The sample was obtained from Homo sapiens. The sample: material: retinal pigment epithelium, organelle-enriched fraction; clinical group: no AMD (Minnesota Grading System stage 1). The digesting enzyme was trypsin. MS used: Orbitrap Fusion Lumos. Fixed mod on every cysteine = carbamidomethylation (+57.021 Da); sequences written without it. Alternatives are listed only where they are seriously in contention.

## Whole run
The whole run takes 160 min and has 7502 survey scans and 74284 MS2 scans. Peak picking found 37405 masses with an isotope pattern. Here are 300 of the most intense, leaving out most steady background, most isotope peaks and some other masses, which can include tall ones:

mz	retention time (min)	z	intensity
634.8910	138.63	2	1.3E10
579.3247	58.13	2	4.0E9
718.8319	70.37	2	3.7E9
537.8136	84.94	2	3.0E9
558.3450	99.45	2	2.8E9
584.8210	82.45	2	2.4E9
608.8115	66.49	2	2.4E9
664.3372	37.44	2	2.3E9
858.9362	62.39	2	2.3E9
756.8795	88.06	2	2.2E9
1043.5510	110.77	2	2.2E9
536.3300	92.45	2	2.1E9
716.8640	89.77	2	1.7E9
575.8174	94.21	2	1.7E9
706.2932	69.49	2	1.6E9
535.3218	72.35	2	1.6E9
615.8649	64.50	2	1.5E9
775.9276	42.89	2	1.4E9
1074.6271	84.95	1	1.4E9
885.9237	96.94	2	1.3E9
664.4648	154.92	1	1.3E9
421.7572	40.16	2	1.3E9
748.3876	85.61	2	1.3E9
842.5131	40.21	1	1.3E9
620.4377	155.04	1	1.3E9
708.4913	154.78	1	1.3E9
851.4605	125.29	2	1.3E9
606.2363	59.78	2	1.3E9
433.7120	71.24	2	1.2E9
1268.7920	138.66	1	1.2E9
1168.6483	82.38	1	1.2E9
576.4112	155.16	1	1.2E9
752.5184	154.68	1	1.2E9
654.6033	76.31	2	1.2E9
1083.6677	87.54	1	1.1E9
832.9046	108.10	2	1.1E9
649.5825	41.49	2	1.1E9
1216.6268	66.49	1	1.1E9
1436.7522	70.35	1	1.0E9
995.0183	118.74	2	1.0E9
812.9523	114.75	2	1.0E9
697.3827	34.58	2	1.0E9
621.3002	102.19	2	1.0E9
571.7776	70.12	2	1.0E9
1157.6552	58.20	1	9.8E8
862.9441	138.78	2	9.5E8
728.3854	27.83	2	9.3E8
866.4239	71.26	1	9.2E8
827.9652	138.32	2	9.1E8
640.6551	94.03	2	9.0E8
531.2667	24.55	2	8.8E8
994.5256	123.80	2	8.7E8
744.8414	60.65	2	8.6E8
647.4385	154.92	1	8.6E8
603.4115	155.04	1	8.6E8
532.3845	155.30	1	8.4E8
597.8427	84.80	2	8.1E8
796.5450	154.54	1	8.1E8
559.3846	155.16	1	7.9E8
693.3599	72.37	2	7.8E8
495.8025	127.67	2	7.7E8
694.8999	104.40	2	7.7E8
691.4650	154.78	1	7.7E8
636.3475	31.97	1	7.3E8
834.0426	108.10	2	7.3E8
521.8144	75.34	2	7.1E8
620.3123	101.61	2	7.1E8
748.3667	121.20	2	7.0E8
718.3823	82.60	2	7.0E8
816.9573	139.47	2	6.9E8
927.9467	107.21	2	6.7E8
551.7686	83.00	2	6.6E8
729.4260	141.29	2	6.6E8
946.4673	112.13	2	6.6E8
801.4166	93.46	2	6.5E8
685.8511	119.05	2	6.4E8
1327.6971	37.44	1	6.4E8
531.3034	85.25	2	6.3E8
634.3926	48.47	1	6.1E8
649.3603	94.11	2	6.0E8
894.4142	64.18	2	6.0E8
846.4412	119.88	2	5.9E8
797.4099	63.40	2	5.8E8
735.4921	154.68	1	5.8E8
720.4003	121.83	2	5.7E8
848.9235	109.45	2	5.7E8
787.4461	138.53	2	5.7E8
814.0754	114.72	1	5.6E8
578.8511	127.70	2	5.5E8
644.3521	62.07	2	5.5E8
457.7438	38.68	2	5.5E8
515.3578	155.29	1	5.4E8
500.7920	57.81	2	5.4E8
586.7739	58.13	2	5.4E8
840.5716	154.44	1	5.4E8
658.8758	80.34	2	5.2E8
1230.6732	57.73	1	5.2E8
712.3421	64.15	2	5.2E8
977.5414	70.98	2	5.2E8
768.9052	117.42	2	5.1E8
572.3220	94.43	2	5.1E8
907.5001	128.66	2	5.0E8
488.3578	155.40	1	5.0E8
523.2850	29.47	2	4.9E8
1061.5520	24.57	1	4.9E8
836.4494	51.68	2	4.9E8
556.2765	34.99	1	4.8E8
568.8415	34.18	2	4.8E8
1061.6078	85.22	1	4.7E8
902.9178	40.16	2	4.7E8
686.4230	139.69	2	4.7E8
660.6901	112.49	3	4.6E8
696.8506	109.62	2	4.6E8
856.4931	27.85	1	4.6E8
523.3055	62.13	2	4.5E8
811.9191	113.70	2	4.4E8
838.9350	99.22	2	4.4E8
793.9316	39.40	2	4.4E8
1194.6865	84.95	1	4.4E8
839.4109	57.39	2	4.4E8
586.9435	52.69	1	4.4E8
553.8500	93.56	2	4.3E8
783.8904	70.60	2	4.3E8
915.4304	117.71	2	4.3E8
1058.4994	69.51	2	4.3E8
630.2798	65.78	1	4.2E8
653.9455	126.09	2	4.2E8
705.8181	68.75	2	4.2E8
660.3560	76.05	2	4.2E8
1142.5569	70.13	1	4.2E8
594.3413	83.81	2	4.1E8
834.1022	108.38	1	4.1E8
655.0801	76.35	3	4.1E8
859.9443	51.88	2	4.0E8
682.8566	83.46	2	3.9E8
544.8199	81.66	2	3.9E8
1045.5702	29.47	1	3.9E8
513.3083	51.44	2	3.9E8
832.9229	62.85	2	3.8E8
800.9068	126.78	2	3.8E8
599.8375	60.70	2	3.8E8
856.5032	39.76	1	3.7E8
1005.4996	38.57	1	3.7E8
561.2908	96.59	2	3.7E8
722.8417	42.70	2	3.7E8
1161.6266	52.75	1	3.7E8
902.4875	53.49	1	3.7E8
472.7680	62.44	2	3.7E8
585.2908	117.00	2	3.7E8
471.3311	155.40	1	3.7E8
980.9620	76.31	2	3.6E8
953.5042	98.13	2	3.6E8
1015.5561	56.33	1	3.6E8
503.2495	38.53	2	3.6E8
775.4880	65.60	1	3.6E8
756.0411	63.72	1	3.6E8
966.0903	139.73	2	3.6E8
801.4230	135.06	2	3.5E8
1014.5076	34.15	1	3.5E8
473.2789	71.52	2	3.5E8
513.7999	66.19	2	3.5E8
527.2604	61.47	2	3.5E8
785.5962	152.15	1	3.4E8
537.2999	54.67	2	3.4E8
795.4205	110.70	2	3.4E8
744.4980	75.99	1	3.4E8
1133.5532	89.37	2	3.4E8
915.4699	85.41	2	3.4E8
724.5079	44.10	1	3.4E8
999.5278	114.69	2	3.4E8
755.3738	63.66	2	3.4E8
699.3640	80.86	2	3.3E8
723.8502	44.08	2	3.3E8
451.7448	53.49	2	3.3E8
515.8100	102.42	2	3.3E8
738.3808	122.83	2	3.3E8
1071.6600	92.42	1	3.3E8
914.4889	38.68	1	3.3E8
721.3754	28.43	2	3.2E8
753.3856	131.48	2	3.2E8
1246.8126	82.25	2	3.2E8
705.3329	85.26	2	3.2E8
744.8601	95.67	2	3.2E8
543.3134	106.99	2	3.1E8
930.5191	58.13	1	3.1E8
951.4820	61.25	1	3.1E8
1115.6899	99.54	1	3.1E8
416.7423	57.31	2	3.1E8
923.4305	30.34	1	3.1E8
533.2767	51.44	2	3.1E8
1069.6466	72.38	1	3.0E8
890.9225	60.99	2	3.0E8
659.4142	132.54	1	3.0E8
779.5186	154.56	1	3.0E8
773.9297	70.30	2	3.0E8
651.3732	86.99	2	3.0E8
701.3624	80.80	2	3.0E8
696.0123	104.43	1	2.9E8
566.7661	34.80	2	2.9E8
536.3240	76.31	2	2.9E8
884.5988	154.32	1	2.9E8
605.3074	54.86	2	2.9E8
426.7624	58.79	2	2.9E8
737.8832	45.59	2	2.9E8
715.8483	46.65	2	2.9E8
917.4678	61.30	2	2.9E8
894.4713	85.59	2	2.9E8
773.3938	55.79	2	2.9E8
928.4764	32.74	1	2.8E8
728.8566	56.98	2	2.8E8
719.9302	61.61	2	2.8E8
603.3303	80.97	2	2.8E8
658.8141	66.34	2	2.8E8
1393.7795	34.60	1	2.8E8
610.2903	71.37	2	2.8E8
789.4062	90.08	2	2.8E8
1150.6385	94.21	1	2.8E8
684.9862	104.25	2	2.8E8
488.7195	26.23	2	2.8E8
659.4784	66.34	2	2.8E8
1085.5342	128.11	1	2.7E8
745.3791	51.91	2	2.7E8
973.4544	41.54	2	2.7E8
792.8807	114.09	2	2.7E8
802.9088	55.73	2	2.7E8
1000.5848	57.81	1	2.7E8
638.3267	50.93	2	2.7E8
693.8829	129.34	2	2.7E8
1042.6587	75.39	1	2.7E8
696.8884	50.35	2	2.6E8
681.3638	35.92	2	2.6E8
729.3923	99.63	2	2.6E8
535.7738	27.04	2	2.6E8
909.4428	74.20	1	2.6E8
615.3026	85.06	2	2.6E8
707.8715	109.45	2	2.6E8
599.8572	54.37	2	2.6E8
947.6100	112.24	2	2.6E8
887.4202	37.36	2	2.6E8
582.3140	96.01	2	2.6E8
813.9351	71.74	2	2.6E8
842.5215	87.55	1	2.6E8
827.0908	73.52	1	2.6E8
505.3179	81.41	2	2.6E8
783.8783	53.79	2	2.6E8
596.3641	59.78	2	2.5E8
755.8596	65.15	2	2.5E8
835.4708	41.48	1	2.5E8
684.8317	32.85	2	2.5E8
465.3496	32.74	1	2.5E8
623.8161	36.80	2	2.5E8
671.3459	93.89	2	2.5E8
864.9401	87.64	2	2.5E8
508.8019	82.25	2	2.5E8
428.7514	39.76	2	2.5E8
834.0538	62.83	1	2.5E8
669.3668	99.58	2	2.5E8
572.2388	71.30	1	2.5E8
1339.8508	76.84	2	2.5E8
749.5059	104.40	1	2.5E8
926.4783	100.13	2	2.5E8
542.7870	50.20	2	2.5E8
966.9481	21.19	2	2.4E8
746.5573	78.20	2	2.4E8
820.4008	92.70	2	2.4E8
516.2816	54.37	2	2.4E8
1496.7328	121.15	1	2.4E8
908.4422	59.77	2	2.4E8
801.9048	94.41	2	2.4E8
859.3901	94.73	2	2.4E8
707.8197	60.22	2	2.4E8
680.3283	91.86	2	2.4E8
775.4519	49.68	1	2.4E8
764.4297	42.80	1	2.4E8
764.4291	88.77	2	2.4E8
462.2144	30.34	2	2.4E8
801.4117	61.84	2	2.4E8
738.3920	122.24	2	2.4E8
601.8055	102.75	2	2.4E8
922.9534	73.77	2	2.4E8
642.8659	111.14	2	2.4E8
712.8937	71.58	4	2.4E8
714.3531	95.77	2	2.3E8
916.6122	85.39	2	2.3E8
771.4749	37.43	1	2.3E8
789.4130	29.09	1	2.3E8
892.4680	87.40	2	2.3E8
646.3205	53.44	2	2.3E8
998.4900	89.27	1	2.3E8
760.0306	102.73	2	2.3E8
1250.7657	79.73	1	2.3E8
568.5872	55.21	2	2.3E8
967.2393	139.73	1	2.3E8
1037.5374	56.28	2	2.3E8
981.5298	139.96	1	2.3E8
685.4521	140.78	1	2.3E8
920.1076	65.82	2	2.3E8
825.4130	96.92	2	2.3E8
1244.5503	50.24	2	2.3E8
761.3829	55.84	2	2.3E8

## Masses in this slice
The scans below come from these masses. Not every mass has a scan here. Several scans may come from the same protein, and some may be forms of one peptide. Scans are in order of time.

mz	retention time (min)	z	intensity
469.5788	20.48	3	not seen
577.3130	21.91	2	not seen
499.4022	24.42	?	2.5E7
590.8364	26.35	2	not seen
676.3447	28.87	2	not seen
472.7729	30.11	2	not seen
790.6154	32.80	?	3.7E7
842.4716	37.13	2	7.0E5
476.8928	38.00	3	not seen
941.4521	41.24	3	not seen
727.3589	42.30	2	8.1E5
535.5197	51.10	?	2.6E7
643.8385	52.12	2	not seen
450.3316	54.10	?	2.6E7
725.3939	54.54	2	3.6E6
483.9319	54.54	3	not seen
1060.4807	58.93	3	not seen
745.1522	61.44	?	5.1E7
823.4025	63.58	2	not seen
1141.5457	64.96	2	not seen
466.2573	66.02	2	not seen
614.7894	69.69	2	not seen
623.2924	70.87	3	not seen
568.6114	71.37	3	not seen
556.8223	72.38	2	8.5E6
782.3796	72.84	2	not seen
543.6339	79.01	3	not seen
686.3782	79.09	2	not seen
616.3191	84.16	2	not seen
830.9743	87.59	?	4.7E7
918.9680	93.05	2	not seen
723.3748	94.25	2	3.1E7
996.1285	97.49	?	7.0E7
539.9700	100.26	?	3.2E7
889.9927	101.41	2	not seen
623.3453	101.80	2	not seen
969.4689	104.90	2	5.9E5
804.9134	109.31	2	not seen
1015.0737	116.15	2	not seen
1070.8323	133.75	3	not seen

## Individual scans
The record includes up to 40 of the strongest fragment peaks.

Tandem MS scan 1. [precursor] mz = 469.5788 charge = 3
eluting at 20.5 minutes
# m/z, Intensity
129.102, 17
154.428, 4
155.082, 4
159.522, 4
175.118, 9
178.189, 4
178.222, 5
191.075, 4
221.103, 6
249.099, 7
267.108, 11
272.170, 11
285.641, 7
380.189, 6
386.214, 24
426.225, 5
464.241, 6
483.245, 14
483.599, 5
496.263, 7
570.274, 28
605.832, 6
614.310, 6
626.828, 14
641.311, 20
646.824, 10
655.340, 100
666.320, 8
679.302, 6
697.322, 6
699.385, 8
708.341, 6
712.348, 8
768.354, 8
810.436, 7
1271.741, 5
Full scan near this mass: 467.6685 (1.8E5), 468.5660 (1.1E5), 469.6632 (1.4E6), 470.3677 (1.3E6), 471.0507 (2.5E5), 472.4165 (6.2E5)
Top candidate: PGGQRPDNAKPNR 0.99
Protein: Solute carrier family 38 member 10 (SLC38A10, Q9HBR0)
Peak identities: y1 at 175.118, y3 at 386.214, y6 at 699.385, y11²⁺ at 626.828, y12²⁺ at 655.340, b2 at 155.082, b5 at 496.263, b7 at 708.341, y12-NH3²⁺ at 646.824

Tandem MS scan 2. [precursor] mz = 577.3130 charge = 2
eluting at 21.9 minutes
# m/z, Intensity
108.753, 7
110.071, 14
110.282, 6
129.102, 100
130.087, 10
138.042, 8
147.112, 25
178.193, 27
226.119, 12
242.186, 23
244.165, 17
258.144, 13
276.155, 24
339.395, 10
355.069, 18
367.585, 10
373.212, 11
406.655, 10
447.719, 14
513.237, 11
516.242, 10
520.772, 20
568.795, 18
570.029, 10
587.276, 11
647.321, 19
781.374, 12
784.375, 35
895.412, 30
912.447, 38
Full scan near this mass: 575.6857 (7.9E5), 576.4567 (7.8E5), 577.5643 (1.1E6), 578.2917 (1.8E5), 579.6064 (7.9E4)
Top candidate: LKQHLEEEK 0.99
Protein: Cell cycle progression protein 1 (CCPG1, Q9ULG6)
Peak identities: y1 at 147.112, y2 at 276.155, y5 at 647.321, y6 at 784.375, y7 at 912.447, y8²⁺ at 520.772, b2 at 242.186, y1-H2O at 129.102, y1-NH3 at 130.087, y2-H2O at 258.144, y7-NH3 at 895.412, y7-H2O²⁺ at 447.719, prec-NH3²⁺ at 568.795, immonium H at 110.071

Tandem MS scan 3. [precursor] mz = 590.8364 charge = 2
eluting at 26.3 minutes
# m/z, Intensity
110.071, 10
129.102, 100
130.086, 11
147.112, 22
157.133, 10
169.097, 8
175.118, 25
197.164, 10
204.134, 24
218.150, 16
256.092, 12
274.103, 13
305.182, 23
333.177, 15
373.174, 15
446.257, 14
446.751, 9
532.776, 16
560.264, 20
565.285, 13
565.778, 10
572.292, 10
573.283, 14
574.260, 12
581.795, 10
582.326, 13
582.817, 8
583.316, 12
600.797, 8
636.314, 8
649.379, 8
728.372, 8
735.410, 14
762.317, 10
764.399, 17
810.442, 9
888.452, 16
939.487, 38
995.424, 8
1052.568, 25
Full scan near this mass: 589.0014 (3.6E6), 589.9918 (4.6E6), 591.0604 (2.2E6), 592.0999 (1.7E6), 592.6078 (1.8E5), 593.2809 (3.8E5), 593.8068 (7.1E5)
Top candidate: KIENIHIGEK 0.99
Protein: AP-3 complex subunit beta-1 (AP3B1, O00203)
Peak identities: y1 at 147.112, y3 at 333.177, y4 at 446.257, y5 at 583.316, y7 at 810.442, y8 at 939.487, y9 at 1052.568, b6 at 735.410, y1-H2O at 129.102, y1-NH3 at 130.086, prec-NH3²⁺ at 582.326, immonium H at 110.071

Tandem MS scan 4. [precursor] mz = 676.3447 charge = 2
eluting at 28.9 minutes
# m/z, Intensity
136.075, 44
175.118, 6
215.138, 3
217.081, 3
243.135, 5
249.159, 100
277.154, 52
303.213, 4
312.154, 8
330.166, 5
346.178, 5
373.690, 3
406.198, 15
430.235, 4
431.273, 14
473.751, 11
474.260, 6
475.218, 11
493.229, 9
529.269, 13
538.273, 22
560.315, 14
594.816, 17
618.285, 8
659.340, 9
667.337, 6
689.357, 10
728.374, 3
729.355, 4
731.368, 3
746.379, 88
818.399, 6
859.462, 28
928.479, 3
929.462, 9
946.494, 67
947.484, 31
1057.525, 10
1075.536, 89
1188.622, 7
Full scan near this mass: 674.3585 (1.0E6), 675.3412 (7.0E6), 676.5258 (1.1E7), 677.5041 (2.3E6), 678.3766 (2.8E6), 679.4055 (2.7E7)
Top candidate: YLESLGEEQRK 0.99
Protein: Nucleobindin-1 (NUCB1, Q02818)
Peak identities: y2 at 303.213, y3 at 431.273, y4 at 560.315, y5 at 689.357, y6 at 746.379, y6²⁺ at 373.690, y7 at 859.462, y7²⁺ at 430.235, y8 at 946.494, y8²⁺ at 473.751, y9 at 1075.536, y9²⁺ at 538.273, y10 at 1188.622, y10²⁺ at 594.816, b2 at 277.154, b3 at 406.198, b4 at 493.229, y6-H2O at 728.374, y6-NH3 at 729.355, y8-H2O at 928.479, y8-NH3 at 929.462, y9-H2O at 1057.525, y9-H2O²⁺ at 529.269, b4-H2O at 475.218, a2 at 249.159, prec-H2O²⁺ at 667.337, internal LE-CO at 215.138, internal ES at 217.081, internal LE at 243.135, internal LES-H2O at 312.154, internal LES at 330.166, immonium Y at 136.075

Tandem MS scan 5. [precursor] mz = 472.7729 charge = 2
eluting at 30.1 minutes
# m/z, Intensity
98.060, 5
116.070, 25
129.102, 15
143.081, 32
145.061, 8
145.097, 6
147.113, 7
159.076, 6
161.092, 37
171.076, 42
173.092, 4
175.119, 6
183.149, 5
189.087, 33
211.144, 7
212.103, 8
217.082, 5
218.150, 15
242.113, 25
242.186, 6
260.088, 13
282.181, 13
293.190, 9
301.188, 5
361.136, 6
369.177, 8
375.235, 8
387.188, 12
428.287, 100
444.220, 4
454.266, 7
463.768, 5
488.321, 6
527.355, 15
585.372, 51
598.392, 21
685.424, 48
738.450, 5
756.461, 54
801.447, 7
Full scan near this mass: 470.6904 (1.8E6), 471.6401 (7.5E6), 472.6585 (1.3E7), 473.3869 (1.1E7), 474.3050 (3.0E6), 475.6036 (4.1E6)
Top candidate: STASAVPLAK 0.99
Protein: Hydroxymethylglutaryl-CoA synthase, mitochondrial (HMGCS2, P54868)
Peak identities: y1 at 147.113, y2 at 218.150, y4 at 428.287, y5 at 527.355, y6 at 598.392, y7 at 685.424, y8 at 756.461, b2 at 189.087, y1-H2O at 129.102, y8-H2O at 738.450, b2-H2O at 171.076, b3-H2O at 242.113, a2 at 161.092, prec-H2O²⁺ at 463.768, internal TA-CO at 145.097, internal AS at 159.076, internal TA at 173.092, internal PL-CO at 183.149, internal PL at 211.144, internal PLA at 282.181

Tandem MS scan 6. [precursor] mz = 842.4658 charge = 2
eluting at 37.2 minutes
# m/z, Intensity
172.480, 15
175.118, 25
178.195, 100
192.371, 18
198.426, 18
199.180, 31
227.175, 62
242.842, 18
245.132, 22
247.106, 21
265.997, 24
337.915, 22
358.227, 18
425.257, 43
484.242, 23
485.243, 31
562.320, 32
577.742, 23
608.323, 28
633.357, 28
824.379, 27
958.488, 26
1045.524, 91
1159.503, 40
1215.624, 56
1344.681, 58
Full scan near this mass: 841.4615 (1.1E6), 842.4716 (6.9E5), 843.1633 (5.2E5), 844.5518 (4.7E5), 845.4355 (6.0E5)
Top candidate: LLLEGISSTHAHHLR 0.99
Protein: Endophilin-B1 (SH3GLB1, Q9Y371)
Peak identities: y1 at 175.118, y3 at 425.257, y4 at 562.320, y5 at 633.357, y8 at 958.488, y9 at 1045.524, y11 at 1215.624, y11²⁺ at 608.323, y12 at 1344.681, b2 at 227.175, a2 at 199.180

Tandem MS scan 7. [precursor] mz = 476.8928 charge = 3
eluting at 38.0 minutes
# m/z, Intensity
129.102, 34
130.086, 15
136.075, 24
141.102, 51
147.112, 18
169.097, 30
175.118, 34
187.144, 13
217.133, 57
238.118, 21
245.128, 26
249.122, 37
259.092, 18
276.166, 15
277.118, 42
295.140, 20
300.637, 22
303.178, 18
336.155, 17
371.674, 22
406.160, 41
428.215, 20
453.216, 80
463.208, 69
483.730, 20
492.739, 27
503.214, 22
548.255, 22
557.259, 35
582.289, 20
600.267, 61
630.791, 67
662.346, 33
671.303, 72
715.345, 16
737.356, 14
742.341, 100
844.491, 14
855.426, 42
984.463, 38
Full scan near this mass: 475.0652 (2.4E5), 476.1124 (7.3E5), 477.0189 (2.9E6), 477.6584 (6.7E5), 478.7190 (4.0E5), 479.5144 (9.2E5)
Top candidate: APFEEIAAHCGAR 0.99
Protein: Protein EFR3 homolog B (EFR3B, Q9Y2G0)
Peak identities: y1 at 175.118, y3 at 303.178, y4 at 463.208, y5 at 600.267, y5²⁺ at 300.637, y6 at 671.303, y6²⁺ at 336.155, y7 at 742.341, y7²⁺ at 371.674, y8 at 855.426, y8²⁺ at 428.215, y9 at 984.463, y9²⁺ at 492.739, y10²⁺ at 557.259, y11²⁺ at 630.791, y12³⁺ at 453.216, b2 at 169.097, y10-H2O²⁺ at 548.255, a2 at 141.102, internal PF-CO at 217.133, internal PF at 245.128, internal FE-CO at 249.122, internal EE at 259.092, internal FE at 277.118, internal FEE at 406.160, internal PFEE at 503.214

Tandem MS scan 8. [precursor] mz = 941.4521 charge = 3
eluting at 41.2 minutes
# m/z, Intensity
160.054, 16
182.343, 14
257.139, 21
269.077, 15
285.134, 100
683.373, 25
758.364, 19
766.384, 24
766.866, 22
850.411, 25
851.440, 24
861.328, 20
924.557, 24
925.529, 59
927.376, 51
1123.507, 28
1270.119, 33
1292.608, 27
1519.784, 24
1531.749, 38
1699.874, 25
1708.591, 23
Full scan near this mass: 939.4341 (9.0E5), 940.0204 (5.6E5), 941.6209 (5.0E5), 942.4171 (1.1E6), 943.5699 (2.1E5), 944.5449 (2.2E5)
Top candidate: FHPDTDDVPVPAPAGDQKEVDTSEKK 0.60
Protein: Nucleobindin-1 (NUCB1, Q02818), if the peptide is right
Peak identities: y14 at 1531.749, y14²⁺ at 766.384, y16 at 1699.874, b2 at 285.134, b8 at 927.376, b10 at 1123.507, a2 at 257.139

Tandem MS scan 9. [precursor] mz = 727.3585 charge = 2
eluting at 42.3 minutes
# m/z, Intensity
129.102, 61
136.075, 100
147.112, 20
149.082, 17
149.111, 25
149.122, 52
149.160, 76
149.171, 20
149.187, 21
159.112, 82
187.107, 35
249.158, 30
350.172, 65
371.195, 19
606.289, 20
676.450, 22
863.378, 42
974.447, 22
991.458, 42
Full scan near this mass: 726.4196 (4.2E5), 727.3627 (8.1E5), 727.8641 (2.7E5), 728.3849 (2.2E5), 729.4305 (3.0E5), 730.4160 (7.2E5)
Top candidate: SVYIKPCHYSSL 0.90
Protein: Cell cycle progression protein 1 (CCPG1, Q9ULG6)
Peak identities: y5 at 606.289, y7 at 863.378, y8 at 991.458, b2 at 187.107, b3 at 350.172, y8-NH3 at 974.447, a2 at 159.112, immonium Y at 136.075

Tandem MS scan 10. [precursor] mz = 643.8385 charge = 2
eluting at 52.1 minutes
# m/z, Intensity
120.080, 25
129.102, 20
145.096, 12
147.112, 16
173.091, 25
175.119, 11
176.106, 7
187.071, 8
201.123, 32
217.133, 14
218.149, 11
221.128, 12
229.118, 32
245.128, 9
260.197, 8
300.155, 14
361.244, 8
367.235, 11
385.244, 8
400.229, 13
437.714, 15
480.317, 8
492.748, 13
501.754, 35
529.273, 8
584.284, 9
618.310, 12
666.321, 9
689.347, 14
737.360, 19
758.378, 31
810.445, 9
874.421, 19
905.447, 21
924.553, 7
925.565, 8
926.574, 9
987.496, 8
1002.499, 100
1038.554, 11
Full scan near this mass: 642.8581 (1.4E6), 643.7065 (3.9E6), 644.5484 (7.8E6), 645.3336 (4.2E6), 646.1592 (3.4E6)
Top candidate: FTDLDLQHVAK 0.90
Protein: Peroxisomal ATPase PEX1 (PEX1, O43933)
Peak identities: y1 at 147.112, y2 at 218.149, y7 at 810.445, y9 at 1038.554, y1-H2O at 129.102, y2-NH3 at 201.123, a2 at 221.128, immonium F at 120.080

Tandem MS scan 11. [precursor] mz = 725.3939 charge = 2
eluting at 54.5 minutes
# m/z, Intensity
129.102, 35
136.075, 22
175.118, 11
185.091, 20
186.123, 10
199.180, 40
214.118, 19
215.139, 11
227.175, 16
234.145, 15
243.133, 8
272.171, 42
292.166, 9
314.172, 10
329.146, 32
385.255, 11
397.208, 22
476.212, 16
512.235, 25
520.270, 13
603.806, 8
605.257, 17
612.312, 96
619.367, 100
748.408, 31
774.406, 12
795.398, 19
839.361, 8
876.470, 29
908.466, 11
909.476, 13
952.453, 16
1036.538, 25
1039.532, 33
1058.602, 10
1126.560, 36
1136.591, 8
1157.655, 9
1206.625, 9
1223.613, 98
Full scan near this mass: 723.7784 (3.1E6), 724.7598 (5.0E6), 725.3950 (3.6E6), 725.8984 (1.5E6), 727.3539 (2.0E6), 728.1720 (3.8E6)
Top candidate: ILPSYQEPHLPR 0.99
Protein: MAGUK p55 subfamily member 2 (MPP2, Q14168)
Peak identities: y1 at 175.118, y2 at 272.171, y3 at 385.255, y5 at 619.367, y6 at 748.408, y7 at 876.470, y8 at 1039.532, y8²⁺ at 520.270, y9 at 1126.560, y10 at 1223.613, y10²⁺ at 612.312, b2 at 227.175, a2 at 199.180, internal PS at 185.091, internal PSYQ at 476.212, internal PSYQE at 605.257, immonium Y at 136.075

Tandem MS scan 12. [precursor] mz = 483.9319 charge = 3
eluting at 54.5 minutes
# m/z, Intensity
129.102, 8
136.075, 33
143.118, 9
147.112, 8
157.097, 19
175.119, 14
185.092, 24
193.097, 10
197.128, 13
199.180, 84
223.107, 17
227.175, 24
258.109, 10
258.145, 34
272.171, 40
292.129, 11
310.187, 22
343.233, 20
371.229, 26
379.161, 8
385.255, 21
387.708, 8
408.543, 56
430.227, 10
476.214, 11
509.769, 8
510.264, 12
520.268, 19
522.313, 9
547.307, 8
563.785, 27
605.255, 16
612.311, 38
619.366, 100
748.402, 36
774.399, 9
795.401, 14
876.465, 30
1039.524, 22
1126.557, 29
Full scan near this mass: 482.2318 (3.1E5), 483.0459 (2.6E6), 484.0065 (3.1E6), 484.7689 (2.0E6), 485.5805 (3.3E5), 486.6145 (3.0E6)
The same neutral mass as scan 11, at another charge and at about the same time. Recurring here: scan 11's y3, y5, y6, y7, y8, y8²⁺, y9 and y10²⁺.
Top candidate: ILPSYQEPHLPR 0.99
Protein: MAGUK p55 subfamily member 2 (MPP2, Q14168)
Peak identities: y1 at 175.119, y2 at 272.171, y3 at 385.255, y4 at 522.313, y5 at 619.366, y5²⁺ at 310.187, y6 at 748.402, y7 at 876.465, y8 at 1039.524, y8²⁺ at 520.268, y9 at 1126.557, y9²⁺ at 563.785, y10²⁺ at 612.311, y10³⁺ at 408.543, b2 at 227.175, y7-NH3²⁺ at 430.227, a2 at 199.180, internal PS-CO at 157.097, internal PS at 185.092, internal QE at 258.109, internal YQ at 292.129, internal SYQ at 379.161, internal PSYQ at 476.214, internal PSYQE at 605.255, immonium Y at 136.075

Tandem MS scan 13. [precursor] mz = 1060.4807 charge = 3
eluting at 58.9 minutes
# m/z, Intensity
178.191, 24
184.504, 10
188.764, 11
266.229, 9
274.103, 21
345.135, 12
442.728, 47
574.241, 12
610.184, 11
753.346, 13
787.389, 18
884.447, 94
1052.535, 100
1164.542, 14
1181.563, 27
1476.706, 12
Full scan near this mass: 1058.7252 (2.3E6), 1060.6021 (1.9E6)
Top candidate: unidentified

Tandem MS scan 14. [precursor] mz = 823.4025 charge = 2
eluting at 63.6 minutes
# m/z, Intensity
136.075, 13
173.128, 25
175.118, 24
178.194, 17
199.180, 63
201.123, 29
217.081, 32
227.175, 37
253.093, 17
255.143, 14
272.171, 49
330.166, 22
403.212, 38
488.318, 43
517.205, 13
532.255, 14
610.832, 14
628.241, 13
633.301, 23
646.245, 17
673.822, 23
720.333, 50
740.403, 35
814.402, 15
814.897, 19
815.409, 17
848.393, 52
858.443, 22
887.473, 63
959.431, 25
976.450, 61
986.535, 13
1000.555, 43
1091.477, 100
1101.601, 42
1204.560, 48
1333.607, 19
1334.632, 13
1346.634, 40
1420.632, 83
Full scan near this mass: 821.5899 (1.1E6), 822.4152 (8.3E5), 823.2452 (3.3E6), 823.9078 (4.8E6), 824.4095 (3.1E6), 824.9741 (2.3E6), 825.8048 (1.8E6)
Top candidate: YEDHTIFHDISLR 0.99
Protein: Small ribosomal subunit protein uS5m (MRPS5, P82675)
Peak identities: y1 at 175.118, y4 at 488.318, y6 at 740.403, y7 at 887.473, y8 at 1000.555, y9 at 1101.601, b5 at 646.245, y10-H2O²⁺ at 610.832, b5-H2O at 628.241, prec-H2O²⁺ at 814.402, immonium Y at 136.075, prec-H2O²⁺ iso1 at 814.897

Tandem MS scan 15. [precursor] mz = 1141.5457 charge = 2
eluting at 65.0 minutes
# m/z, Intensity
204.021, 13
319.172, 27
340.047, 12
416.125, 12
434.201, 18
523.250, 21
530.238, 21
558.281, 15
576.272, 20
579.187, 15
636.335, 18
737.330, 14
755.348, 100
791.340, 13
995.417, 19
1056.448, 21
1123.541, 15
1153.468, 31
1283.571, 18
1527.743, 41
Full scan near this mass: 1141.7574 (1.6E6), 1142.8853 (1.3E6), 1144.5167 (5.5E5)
Top candidate: KTVNDELQANIWDPQHMDK 0.90
Protein: Protein EFR3 homolog B (EFR3B, Q9Y2G0)
Peak identities: y4 at 530.238, y6 at 755.348, y8 at 1056.448, y10 at 1283.571, b5 at 558.281, b13 at 1527.743, y6-H2O at 737.330, y9-H2O²⁺ at 576.272

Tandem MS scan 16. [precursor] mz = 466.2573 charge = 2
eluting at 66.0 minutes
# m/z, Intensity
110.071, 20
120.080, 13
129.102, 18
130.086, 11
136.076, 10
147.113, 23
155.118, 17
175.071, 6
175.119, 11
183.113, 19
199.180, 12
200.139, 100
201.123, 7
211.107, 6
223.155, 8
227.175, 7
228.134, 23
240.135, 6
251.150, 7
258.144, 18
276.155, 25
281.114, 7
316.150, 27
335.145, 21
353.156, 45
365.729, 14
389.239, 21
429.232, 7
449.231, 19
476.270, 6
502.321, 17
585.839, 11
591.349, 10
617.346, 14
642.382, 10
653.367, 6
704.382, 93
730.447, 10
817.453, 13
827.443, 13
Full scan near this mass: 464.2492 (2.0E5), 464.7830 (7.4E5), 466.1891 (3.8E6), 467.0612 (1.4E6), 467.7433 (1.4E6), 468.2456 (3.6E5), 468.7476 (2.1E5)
Top candidate: NLSDLLEK 0.99
Protein: Protein O-glucosyltransferase 3 (POGLUT3, Q7Z4H8) (or a close relative)
Peak identities: y1 at 147.113, y2 at 276.155, y3 at 389.239, y4 at 502.321, y5 at 617.346, y6 at 704.382, b2 at 228.134, y1-H2O at 129.102, y1-NH3 at 130.086, y2-H2O at 258.144, b2-NH3 at 211.107, a2 at 200.139, internal LS-H2O at 183.113, internal LL-CO at 199.180, internal LS at 201.123, internal LL at 227.175, internal LSD at 316.150, internal LSDL at 429.232

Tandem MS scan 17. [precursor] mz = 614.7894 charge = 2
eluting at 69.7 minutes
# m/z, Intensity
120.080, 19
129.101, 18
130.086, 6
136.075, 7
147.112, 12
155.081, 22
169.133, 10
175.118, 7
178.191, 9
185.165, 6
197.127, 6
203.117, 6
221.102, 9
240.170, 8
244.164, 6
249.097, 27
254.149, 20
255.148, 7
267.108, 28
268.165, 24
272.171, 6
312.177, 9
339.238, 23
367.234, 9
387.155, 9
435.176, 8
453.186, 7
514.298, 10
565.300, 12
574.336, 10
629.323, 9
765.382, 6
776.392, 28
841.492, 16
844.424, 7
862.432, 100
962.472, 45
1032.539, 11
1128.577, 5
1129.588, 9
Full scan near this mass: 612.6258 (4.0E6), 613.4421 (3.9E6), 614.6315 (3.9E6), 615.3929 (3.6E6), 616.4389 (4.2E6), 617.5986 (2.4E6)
Top candidate: EHWFDELPR 0.99
Protein: Two pore channel protein 1 (TPCN1, Q9ULQ1)
Peak identities: y1 at 175.118, y2 at 272.171, y4 at 514.298, y5 at 629.323, y6 at 776.392, y7 at 962.472, b2 at 267.108, b3 at 453.186, y2-NH3 at 255.148, b2-H2O at 249.097, b3-H2O at 435.176, immonium F at 120.080

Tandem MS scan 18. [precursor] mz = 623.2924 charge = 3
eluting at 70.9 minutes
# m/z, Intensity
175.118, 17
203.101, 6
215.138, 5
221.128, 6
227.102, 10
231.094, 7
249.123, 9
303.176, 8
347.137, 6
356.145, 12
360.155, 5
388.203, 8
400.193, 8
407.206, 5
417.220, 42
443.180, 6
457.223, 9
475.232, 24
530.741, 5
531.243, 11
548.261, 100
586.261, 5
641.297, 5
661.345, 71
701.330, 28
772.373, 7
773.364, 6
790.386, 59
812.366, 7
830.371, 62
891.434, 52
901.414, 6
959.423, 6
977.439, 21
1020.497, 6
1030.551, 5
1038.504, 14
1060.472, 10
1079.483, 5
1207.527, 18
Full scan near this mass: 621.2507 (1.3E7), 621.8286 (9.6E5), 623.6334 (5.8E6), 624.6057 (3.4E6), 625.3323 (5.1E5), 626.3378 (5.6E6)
Top candidate: KCVSPEEFTEIMNQR 0.99
Protein: Hydroxymethylglutaryl-CoA synthase, mitochondrial (HMGCS2, P54868)
Peak identities: y1 at 175.118, y2 at 303.176, y3 at 417.220, y4 at 548.261, y5 at 661.345, y6 at 790.386, y7 at 891.434, y8 at 1038.504, b3 at 388.203, b4 at 475.232, b6 at 701.330, b7 at 830.371, b8 at 977.439, b10 at 1207.527, y3-NH3 at 400.193, y6-H2O at 772.373, y6-NH3 at 773.364, y8-H2O at 1020.497, b4-H2O at 457.223, b7-H2O at 812.366, b8-H2O at 959.423, b9-H2O at 1060.472, b9-H2O²⁺ at 530.741, internal FT-CO at 221.128, internal PE at 227.102, internal FT at 249.123, internal CVS at 347.137, internal PEE at 356.145, internal SPEE at 443.180

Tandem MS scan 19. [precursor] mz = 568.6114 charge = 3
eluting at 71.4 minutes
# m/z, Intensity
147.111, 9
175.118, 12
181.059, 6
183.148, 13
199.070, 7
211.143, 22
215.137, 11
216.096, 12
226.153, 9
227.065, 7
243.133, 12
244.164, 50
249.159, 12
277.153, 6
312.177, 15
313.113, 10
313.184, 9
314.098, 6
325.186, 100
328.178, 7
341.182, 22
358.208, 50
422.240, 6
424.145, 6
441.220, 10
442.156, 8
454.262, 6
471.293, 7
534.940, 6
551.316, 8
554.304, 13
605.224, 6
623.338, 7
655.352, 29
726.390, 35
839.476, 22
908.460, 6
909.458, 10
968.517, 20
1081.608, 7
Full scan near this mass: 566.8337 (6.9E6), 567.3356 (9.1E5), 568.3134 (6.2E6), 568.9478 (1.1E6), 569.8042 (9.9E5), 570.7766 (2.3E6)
Top candidate: EDSQYLELATLEHR 0.99
Protein: Mitochondrial potassium channel (CCDC51, Q96ER9)
Peak identities: y1 at 175.118, y2 at 312.177, y3 at 441.220, y4 at 554.304, y5 at 655.352, y5²⁺ at 328.178, y6 at 726.390, y7 at 839.476, y8 at 968.517, y9 at 1081.608, b2-H2O at 227.065, b3-H2O at 314.098, b4-H2O at 442.156, b5-H2O at 605.224

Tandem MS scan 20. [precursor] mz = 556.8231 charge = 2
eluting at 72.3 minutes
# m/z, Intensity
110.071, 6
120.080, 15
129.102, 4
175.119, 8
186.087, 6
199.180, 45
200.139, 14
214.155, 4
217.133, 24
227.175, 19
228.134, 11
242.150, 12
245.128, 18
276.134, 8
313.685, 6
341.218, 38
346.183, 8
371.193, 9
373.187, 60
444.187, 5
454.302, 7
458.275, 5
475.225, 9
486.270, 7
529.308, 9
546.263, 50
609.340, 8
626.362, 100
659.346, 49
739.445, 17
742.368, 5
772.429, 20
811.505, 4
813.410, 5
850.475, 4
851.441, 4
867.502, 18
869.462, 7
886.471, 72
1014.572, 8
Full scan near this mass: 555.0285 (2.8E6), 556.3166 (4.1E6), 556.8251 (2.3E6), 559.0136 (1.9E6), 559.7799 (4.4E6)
Top candidate: LINLLAENGR 0.99
Protein: ATP synthase peripheral stalk subunit OSCP, mitochondrial (ATP5PO, P48047)
Peak identities: y1 at 175.119, y3 at 346.183, y4 at 475.225, y5 at 546.263, y6 at 659.346, y7 at 772.429, y8 at 886.471, b2 at 227.175, b3 at 341.218, b4 at 454.302, a2 at 199.180, internal IN-CO at 200.139, internal IN at 228.134

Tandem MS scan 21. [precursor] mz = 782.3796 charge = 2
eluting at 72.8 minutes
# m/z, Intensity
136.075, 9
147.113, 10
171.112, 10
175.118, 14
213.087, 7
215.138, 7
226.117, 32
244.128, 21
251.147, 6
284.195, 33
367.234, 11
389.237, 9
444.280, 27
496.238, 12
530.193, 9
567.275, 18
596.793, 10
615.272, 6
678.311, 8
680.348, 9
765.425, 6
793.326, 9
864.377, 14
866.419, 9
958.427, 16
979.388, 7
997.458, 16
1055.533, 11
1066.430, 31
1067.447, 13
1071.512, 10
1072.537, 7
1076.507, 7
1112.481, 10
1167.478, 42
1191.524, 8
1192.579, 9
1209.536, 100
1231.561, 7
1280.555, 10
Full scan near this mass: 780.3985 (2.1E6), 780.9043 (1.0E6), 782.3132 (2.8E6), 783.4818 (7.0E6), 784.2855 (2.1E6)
Top candidate: LGLLTSDADCEIEK 0.99
Protein: Alpha-catulin (CTNNAL1, Q9UBT7)
Peak identities: y1 at 147.113, y3 at 389.237, y5 at 678.311, y6 at 793.326, y7 at 864.377, y8 at 979.388, y9 at 1066.430, y10 at 1167.478, y11 at 1280.555, b2 at 171.112, b3 at 284.195

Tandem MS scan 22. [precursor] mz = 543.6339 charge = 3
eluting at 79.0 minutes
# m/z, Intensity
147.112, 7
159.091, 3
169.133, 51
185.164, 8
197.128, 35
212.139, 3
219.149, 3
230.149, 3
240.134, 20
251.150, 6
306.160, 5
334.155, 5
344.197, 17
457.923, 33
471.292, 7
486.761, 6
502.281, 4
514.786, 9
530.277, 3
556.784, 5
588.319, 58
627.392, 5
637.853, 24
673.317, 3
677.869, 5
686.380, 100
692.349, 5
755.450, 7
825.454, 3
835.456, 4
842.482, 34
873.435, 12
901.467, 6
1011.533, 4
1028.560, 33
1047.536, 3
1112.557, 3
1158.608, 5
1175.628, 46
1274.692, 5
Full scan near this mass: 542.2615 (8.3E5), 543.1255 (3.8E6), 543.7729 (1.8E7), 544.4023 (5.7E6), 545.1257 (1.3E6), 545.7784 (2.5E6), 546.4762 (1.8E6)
Top candidate: GSIPVFWSQRPNLK 0.99
Protein: Phosphatidylinositol-3-phosphatase SAC1 (SACM1L, Q9NTJ5)
Peak identities: y1 at 147.112, y4 at 471.292, y5 at 627.392, y6 at 755.450, y7 at 842.482, y8 at 1028.560, y8²⁺ at 514.786, y9 at 1175.628, y9²⁺ at 588.319, y10 at 1274.692, y10²⁺ at 637.853, y11²⁺ at 686.380, y11³⁺ at 457.923, b10 at 1158.608, y7-NH3 at 825.454, y8-NH3 at 1011.533, y11-NH3²⁺ at 677.869, b3-H2O at 240.134, a3 at 230.149, internal PV-CO at 169.133, internal PV at 197.128, internal FW-CO at 306.160, internal FW at 334.155, internal PVF at 344.197, internal PVFW at 530.277, immonium W at 159.091

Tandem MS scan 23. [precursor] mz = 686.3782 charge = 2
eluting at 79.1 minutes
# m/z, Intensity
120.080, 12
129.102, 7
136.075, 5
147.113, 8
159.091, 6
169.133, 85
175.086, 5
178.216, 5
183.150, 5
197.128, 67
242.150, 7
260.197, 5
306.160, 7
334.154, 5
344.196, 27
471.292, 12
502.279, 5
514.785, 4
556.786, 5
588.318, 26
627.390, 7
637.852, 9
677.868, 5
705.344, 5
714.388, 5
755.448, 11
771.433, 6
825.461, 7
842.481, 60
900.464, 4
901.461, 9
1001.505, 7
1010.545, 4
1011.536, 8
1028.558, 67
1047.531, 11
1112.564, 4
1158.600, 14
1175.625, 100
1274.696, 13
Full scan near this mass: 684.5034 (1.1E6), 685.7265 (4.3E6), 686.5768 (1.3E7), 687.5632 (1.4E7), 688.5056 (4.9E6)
Compared with scan 22, the neutral mass is about 257.14 Da lighter. Shared peaks include scan 22's y6, y7, y8, y8²⁺, y9, y9²⁺, y10 and y10²⁺. Shifted by that mass: scan 22's b10 to 901.461 (b7 here).
Top candidate: PVFWSQRPNLK 0.99
Protein: Phosphatidylinositol-3-phosphatase SAC1 (SACM1L, Q9NTJ5)
Peak identities: y1 at 147.113, y2 at 260.197, y4 at 471.292, y5 at 627.390, y6 at 755.448, y7 at 842.481, y8 at 1028.558, y8²⁺ at 514.785, y9 at 1175.625, y9²⁺ at 588.318, y10 at 1274.696, y10²⁺ at 637.852, b2 at 197.128, b3 at 344.196, b7 at 901.461, b9 at 1112.564, b9²⁺ at 556.786, y1-H2O at 129.102, y7-NH3 at 825.461, y8-H2O at 1010.545, y8-NH3 at 1011.536, y9-NH3 at 1158.600, a2 at 169.133, prec-NH3²⁺ at 677.868, internal FW-CO at 306.160, internal FW at 334.154, immonium F at 120.080, immonium W at 159.091

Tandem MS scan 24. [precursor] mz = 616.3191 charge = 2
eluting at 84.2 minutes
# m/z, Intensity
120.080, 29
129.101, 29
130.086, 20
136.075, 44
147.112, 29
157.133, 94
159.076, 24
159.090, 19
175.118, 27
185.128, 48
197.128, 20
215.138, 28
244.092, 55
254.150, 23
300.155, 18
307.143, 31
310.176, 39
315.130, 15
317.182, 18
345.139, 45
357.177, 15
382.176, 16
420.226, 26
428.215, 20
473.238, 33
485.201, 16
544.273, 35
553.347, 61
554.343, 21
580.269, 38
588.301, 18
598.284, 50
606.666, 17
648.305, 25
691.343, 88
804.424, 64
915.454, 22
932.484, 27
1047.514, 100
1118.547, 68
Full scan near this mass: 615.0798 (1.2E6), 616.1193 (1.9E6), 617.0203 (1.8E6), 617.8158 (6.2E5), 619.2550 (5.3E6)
Top candidate: LADQIFAYYK 0.99
Protein: Cytoplasmic FMR1-interacting protein 2 (CYFIP2, Q96F07) (or a close relative)
Peak identities: y1 at 147.112, y2 at 310.176, y3 at 473.238, y4 at 544.273, y5 at 691.343, y6 at 804.424, y7 at 932.484, y8 at 1047.514, y9 at 1118.547, b2 at 185.128, b3 at 300.155, b4 at 428.215, y1-H2O at 129.101, y1-NH3 at 130.086, y7-NH3 at 915.454, a2 at 157.133, internal DQ at 244.092, internal ADQ at 315.130, internal DQI at 357.177, internal FAY at 382.176, immonium F at 120.080, immonium Y at 136.075

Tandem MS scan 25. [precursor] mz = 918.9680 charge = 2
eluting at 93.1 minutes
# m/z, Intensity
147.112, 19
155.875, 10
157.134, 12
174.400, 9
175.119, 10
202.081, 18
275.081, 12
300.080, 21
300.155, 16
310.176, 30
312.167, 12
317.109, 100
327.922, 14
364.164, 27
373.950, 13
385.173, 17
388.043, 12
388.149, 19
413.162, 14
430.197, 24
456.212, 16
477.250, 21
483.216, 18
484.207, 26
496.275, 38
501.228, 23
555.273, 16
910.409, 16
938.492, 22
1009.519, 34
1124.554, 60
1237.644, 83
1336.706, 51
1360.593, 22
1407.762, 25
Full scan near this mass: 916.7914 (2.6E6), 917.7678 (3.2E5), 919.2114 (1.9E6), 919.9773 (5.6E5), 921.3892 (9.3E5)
Top candidate: SNDLAVLDASNQISVYK 0.99
Protein: Elongator complex protein 1 (ELP1, O95163)
Peak identities: y1 at 147.112, y2 at 310.176, y4 at 496.275, y8 at 938.492, y9 at 1009.519, y10 at 1124.554, y11 at 1237.644, y12 at 1336.706, b2 at 202.081, b3 at 317.109, b4 at 430.197, b5 at 501.228, b3-NH3 at 300.080, b4-NH3 at 413.162, b5-H2O at 483.216, b5-NH3 at 484.207, internal DLA at 300.155

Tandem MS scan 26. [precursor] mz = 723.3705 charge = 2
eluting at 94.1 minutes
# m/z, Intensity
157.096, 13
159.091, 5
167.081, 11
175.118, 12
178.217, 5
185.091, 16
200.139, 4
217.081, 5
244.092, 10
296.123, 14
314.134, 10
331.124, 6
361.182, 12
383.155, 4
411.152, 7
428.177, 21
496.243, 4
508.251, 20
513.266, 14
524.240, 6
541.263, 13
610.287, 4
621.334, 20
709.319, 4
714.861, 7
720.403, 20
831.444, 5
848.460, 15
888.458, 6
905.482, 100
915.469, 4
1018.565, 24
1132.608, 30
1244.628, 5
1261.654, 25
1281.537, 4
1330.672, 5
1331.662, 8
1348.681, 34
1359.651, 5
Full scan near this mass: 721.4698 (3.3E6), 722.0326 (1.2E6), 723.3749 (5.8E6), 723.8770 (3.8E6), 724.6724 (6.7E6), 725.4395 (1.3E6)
Top candidate: PSENLGQVLFGER 0.99
Protein: Transmembrane 9 superfamily member 2 (TM9SF2, Q99805)
Peak identities: y1 at 175.118, y3 at 361.182, y4 at 508.251, y5 at 621.334, y6 at 720.403, y7 at 848.460, y8 at 905.482, y9 at 1018.565, y10 at 1132.608, y11 at 1261.654, y12 at 1348.681, b2 at 185.091, b3 at 314.134, b4 at 428.177, b5 at 541.263, y8-NH3 at 888.458, y11-NH3 at 1244.628, y12-H2O at 1330.672, y12-NH3 at 1331.662, b2-H2O at 167.081, b3-H2O at 296.123, b4-NH3 at 411.152, b7-NH3 at 709.319, a2 at 157.096, a5 at 513.266, prec-NH3²⁺ at 714.861, internal SE at 217.081, internal EN at 244.092, internal SEN at 331.124

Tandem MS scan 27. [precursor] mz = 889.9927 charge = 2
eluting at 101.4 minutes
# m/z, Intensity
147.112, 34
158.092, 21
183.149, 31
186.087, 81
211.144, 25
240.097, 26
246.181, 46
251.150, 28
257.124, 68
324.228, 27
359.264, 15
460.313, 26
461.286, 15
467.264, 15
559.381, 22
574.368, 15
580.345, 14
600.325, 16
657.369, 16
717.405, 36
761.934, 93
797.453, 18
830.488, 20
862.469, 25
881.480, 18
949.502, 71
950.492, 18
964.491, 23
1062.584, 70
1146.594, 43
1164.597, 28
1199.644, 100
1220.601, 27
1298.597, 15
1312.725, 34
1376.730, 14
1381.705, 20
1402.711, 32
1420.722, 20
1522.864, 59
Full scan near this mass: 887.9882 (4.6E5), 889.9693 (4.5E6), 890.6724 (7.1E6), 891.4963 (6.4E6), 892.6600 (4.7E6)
Top candidate: NAAPILHLSGMDVTIVK 0.99
Protein: Acylglycerol kinase, mitochondrial (AGK, Q53H12)
Peak identities: y1 at 147.112, y2 at 246.181, y3 at 359.264, y4 at 460.313, y5 at 559.381, y8 at 862.469, y9 at 949.502, y10 at 1062.584, y11 at 1199.644, y11²⁺ at 600.325, y12 at 1312.725, y14 at 1522.864, y14²⁺ at 761.934, y15²⁺ at 797.453, b2 at 186.087, b3 at 257.124, b5 at 467.264, b6 at 580.345, b7 at 717.405, b8 at 830.488, b12 at 1220.601, b14 at 1420.722, b3-NH3 at 240.097, b14-H2O at 1402.711, a2 at 158.092, prec-NH3²⁺ at 881.480, internal PI-CO at 183.149, internal PI at 211.144, internal LH at 251.150, internal PIL at 324.228, internal PILH at 461.286, internal PILHL at 574.368

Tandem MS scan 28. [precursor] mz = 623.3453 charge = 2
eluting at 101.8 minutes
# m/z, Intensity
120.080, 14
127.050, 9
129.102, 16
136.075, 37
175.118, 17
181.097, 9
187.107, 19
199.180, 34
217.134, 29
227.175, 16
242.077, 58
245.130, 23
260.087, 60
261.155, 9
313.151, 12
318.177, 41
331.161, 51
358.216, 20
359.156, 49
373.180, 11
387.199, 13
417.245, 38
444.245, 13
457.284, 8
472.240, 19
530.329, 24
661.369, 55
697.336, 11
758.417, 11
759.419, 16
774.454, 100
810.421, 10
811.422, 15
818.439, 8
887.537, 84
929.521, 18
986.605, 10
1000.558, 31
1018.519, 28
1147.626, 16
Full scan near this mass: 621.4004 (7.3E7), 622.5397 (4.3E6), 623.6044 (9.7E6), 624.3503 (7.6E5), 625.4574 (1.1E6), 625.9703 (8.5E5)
Top candidate: GSDVIIMLVGNK 0.99
Protein: Ras-related protein Rab-6A (RAB6A, P20340) (or a close relative)
Peak identities: y2 at 261.155, y3 at 318.177, y4 at 417.245, y5 at 530.329, y6 at 661.369, y7 at 774.454, y8 at 887.537, y9 at 986.605, b3 at 260.087, b4 at 359.156, b5 at 472.240, y1-H2O at 129.102, b2-H2O at 127.050, b3-H2O at 242.077, a4 at 331.161, a5 at 444.245, internal II-CO at 199.180, internal II at 227.175, internal IM at 245.130, internal IIM at 358.216, internal VIIM at 457.284

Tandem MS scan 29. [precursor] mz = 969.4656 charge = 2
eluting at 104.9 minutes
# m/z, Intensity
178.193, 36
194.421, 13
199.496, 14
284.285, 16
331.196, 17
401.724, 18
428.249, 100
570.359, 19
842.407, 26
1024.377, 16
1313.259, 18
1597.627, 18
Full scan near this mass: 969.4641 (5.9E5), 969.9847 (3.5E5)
Top candidate: EDLLSHFYETGAFPPSK 0.60
Protein: Acyl-CoA:lysophosphatidylglycerol acyltransferase 1 (LPGAT1, Q92604), if the peptide is right
Peak identities: y3 at 331.196, y4 at 428.249, b7 at 842.407

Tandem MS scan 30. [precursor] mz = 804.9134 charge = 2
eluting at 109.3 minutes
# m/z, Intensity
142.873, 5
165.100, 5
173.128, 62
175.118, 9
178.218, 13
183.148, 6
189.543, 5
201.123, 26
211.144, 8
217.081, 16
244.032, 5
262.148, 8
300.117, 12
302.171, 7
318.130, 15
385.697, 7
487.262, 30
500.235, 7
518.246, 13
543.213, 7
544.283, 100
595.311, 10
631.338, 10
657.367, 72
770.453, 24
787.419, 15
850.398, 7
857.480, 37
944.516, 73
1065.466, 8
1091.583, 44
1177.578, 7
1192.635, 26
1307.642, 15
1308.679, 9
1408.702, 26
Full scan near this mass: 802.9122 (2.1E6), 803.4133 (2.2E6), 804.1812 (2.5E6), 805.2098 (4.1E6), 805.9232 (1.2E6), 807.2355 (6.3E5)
Top candidate: SITDTFSSILGPQSR 0.99
Protein: Ventricular zone-expressed PH domain-containing protein homolog 1 (VEPH1, Q14D04)
Peak identities: y1 at 175.118, y2 at 262.148, y4 at 487.262, y5 at 544.283, y6 at 657.367, y7 at 770.453, y8 at 857.480, y9 at 944.516, y10 at 1091.583, y11 at 1192.635, y12 at 1307.642, y13 at 1408.702, b2 at 201.123, b3 at 302.171, b5 at 518.246, b5-H2O at 500.235, a2 at 173.128, internal TD at 217.081, internal TDT-H2O at 300.117, internal TDT at 318.130

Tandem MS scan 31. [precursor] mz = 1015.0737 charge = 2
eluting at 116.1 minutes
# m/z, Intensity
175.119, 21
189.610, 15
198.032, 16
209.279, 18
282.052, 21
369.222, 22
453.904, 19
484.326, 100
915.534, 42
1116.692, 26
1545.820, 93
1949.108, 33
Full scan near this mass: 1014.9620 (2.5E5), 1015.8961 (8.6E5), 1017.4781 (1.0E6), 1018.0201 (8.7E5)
Top candidate: ARETVENLPPLPLDPVLR 0.60
Protein: Solute carrier family 38 member 10 (SLC38A10, Q9HBR0), if the peptide is right
Peak identities: y1 at 175.119, y4 at 484.326, y10 at 1116.692, b14 at 1545.820

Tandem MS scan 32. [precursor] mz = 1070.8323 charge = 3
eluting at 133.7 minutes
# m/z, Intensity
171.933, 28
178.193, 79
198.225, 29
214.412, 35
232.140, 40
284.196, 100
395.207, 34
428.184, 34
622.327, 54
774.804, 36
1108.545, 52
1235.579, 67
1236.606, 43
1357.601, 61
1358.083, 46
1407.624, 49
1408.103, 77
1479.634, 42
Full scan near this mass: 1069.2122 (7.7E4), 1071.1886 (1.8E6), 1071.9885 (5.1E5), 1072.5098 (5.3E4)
Top candidate: LGLLTSDADCEIEKWEDQENEIVQYGR 0.60
Protein: Alpha-catulin (CTNNAL1, Q9UBT7), if the peptide is right
Peak identities: y2 at 232.140, y3 at 395.207, y5 at 622.327, y10 at 1235.579, y23²⁺ at 1407.624, b3 at 284.196

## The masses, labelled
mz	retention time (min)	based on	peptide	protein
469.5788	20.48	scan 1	PGGQRPDNAKPNR	SLC38A10
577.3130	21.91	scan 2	LKQHLEEEK	CCPG1
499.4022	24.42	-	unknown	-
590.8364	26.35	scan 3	KIENIHIGEK	AP3B1
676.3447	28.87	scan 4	YLESLGEEQRK	NUCB1
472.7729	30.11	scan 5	STASAVPLAK	HMGCS2
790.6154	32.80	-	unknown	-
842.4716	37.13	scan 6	LLLEGISSTHAHHLR	SH3GLB1
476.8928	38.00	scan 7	APFEEIAAHCGAR	EFR3B
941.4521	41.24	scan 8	FHPDTDDVPVPAPAGDQKEVDTSEKK (uncertain)	NUCB1, if the peptide is right
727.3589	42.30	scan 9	SVYIKPCHYSSL	CCPG1
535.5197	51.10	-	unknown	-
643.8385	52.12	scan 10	FTDLDLQHVAK	PEX1
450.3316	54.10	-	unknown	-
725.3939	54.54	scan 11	ILPSYQEPHLPR	MPP2
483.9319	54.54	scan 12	ILPSYQEPHLPR	MPP2
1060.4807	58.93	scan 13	unknown	-
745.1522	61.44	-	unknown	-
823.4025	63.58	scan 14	YEDHTIFHDISLR	MRPS5
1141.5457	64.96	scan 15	KTVNDELQANIWDPQHMDK	EFR3B
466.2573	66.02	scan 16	NLSDLLEK	POGLUT3 (or a close relative)
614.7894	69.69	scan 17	EHWFDELPR	TPCN1
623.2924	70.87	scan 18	KCVSPEEFTEIMNQR	HMGCS2
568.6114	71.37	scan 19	EDSQYLELATLEHR	CCDC51
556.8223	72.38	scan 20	LINLLAENGR	ATP5PO
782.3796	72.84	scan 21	LGLLTSDADCEIEK	CTNNAL1
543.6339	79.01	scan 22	GSIPVFWSQRPNLK	SACM1L
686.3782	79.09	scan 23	PVFWSQRPNLK	SACM1L
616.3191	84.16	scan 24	LADQIFAYYK	CYFIP2 (or a close relative)
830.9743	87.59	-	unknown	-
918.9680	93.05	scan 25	SNDLAVLDASNQISVYK	ELP1
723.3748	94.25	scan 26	PSENLGQVLFGER	TM9SF2
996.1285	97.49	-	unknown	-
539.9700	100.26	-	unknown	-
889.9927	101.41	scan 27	NAAPILHLSGMDVTIVK	AGK
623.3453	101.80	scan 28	GSDVIIMLVGNK	RAB6A (or a close relative)
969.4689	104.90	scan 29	EDLLSHFYETGAFPPSK (uncertain)	LPGAT1, if the peptide is right
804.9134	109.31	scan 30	SITDTFSSILGPQSR	VEPH1
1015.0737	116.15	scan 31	ARETVENLPPLPLDPVLR (uncertain)	SLC38A10, if the peptide is right
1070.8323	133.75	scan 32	LGLLTSDADCEIEKWEDQENEIVQYGR (uncertain)	CTNNAL1, if the peptide is right

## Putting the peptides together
- Scans 2 and 9: 2 peptides of Cell cycle progression protein 1 (CCPG1, Q9ULG6). These scans cover residues 354-362 and 746-757 of its 757 residues.
- Scans 5 and 18: 2 peptides of Hydroxymethylglutaryl-CoA synthase, mitochondrial (HMGCS2, P54868). These scans cover residues 37-46 and 453-467 of its 508 residues.
- Scans 7 and 15: 2 peptides of Protein EFR3 homolog B (EFR3B, Q9Y2G0). These scans cover residues 177-195 and 754-766 of its 817 residues.
- Scans 22 and 23: 2 peptides of Phosphatidylinositol-3-phosphatase SAC1 (SACM1L, Q9NTJ5). These scans cover residues 258-271 of its 587 residues.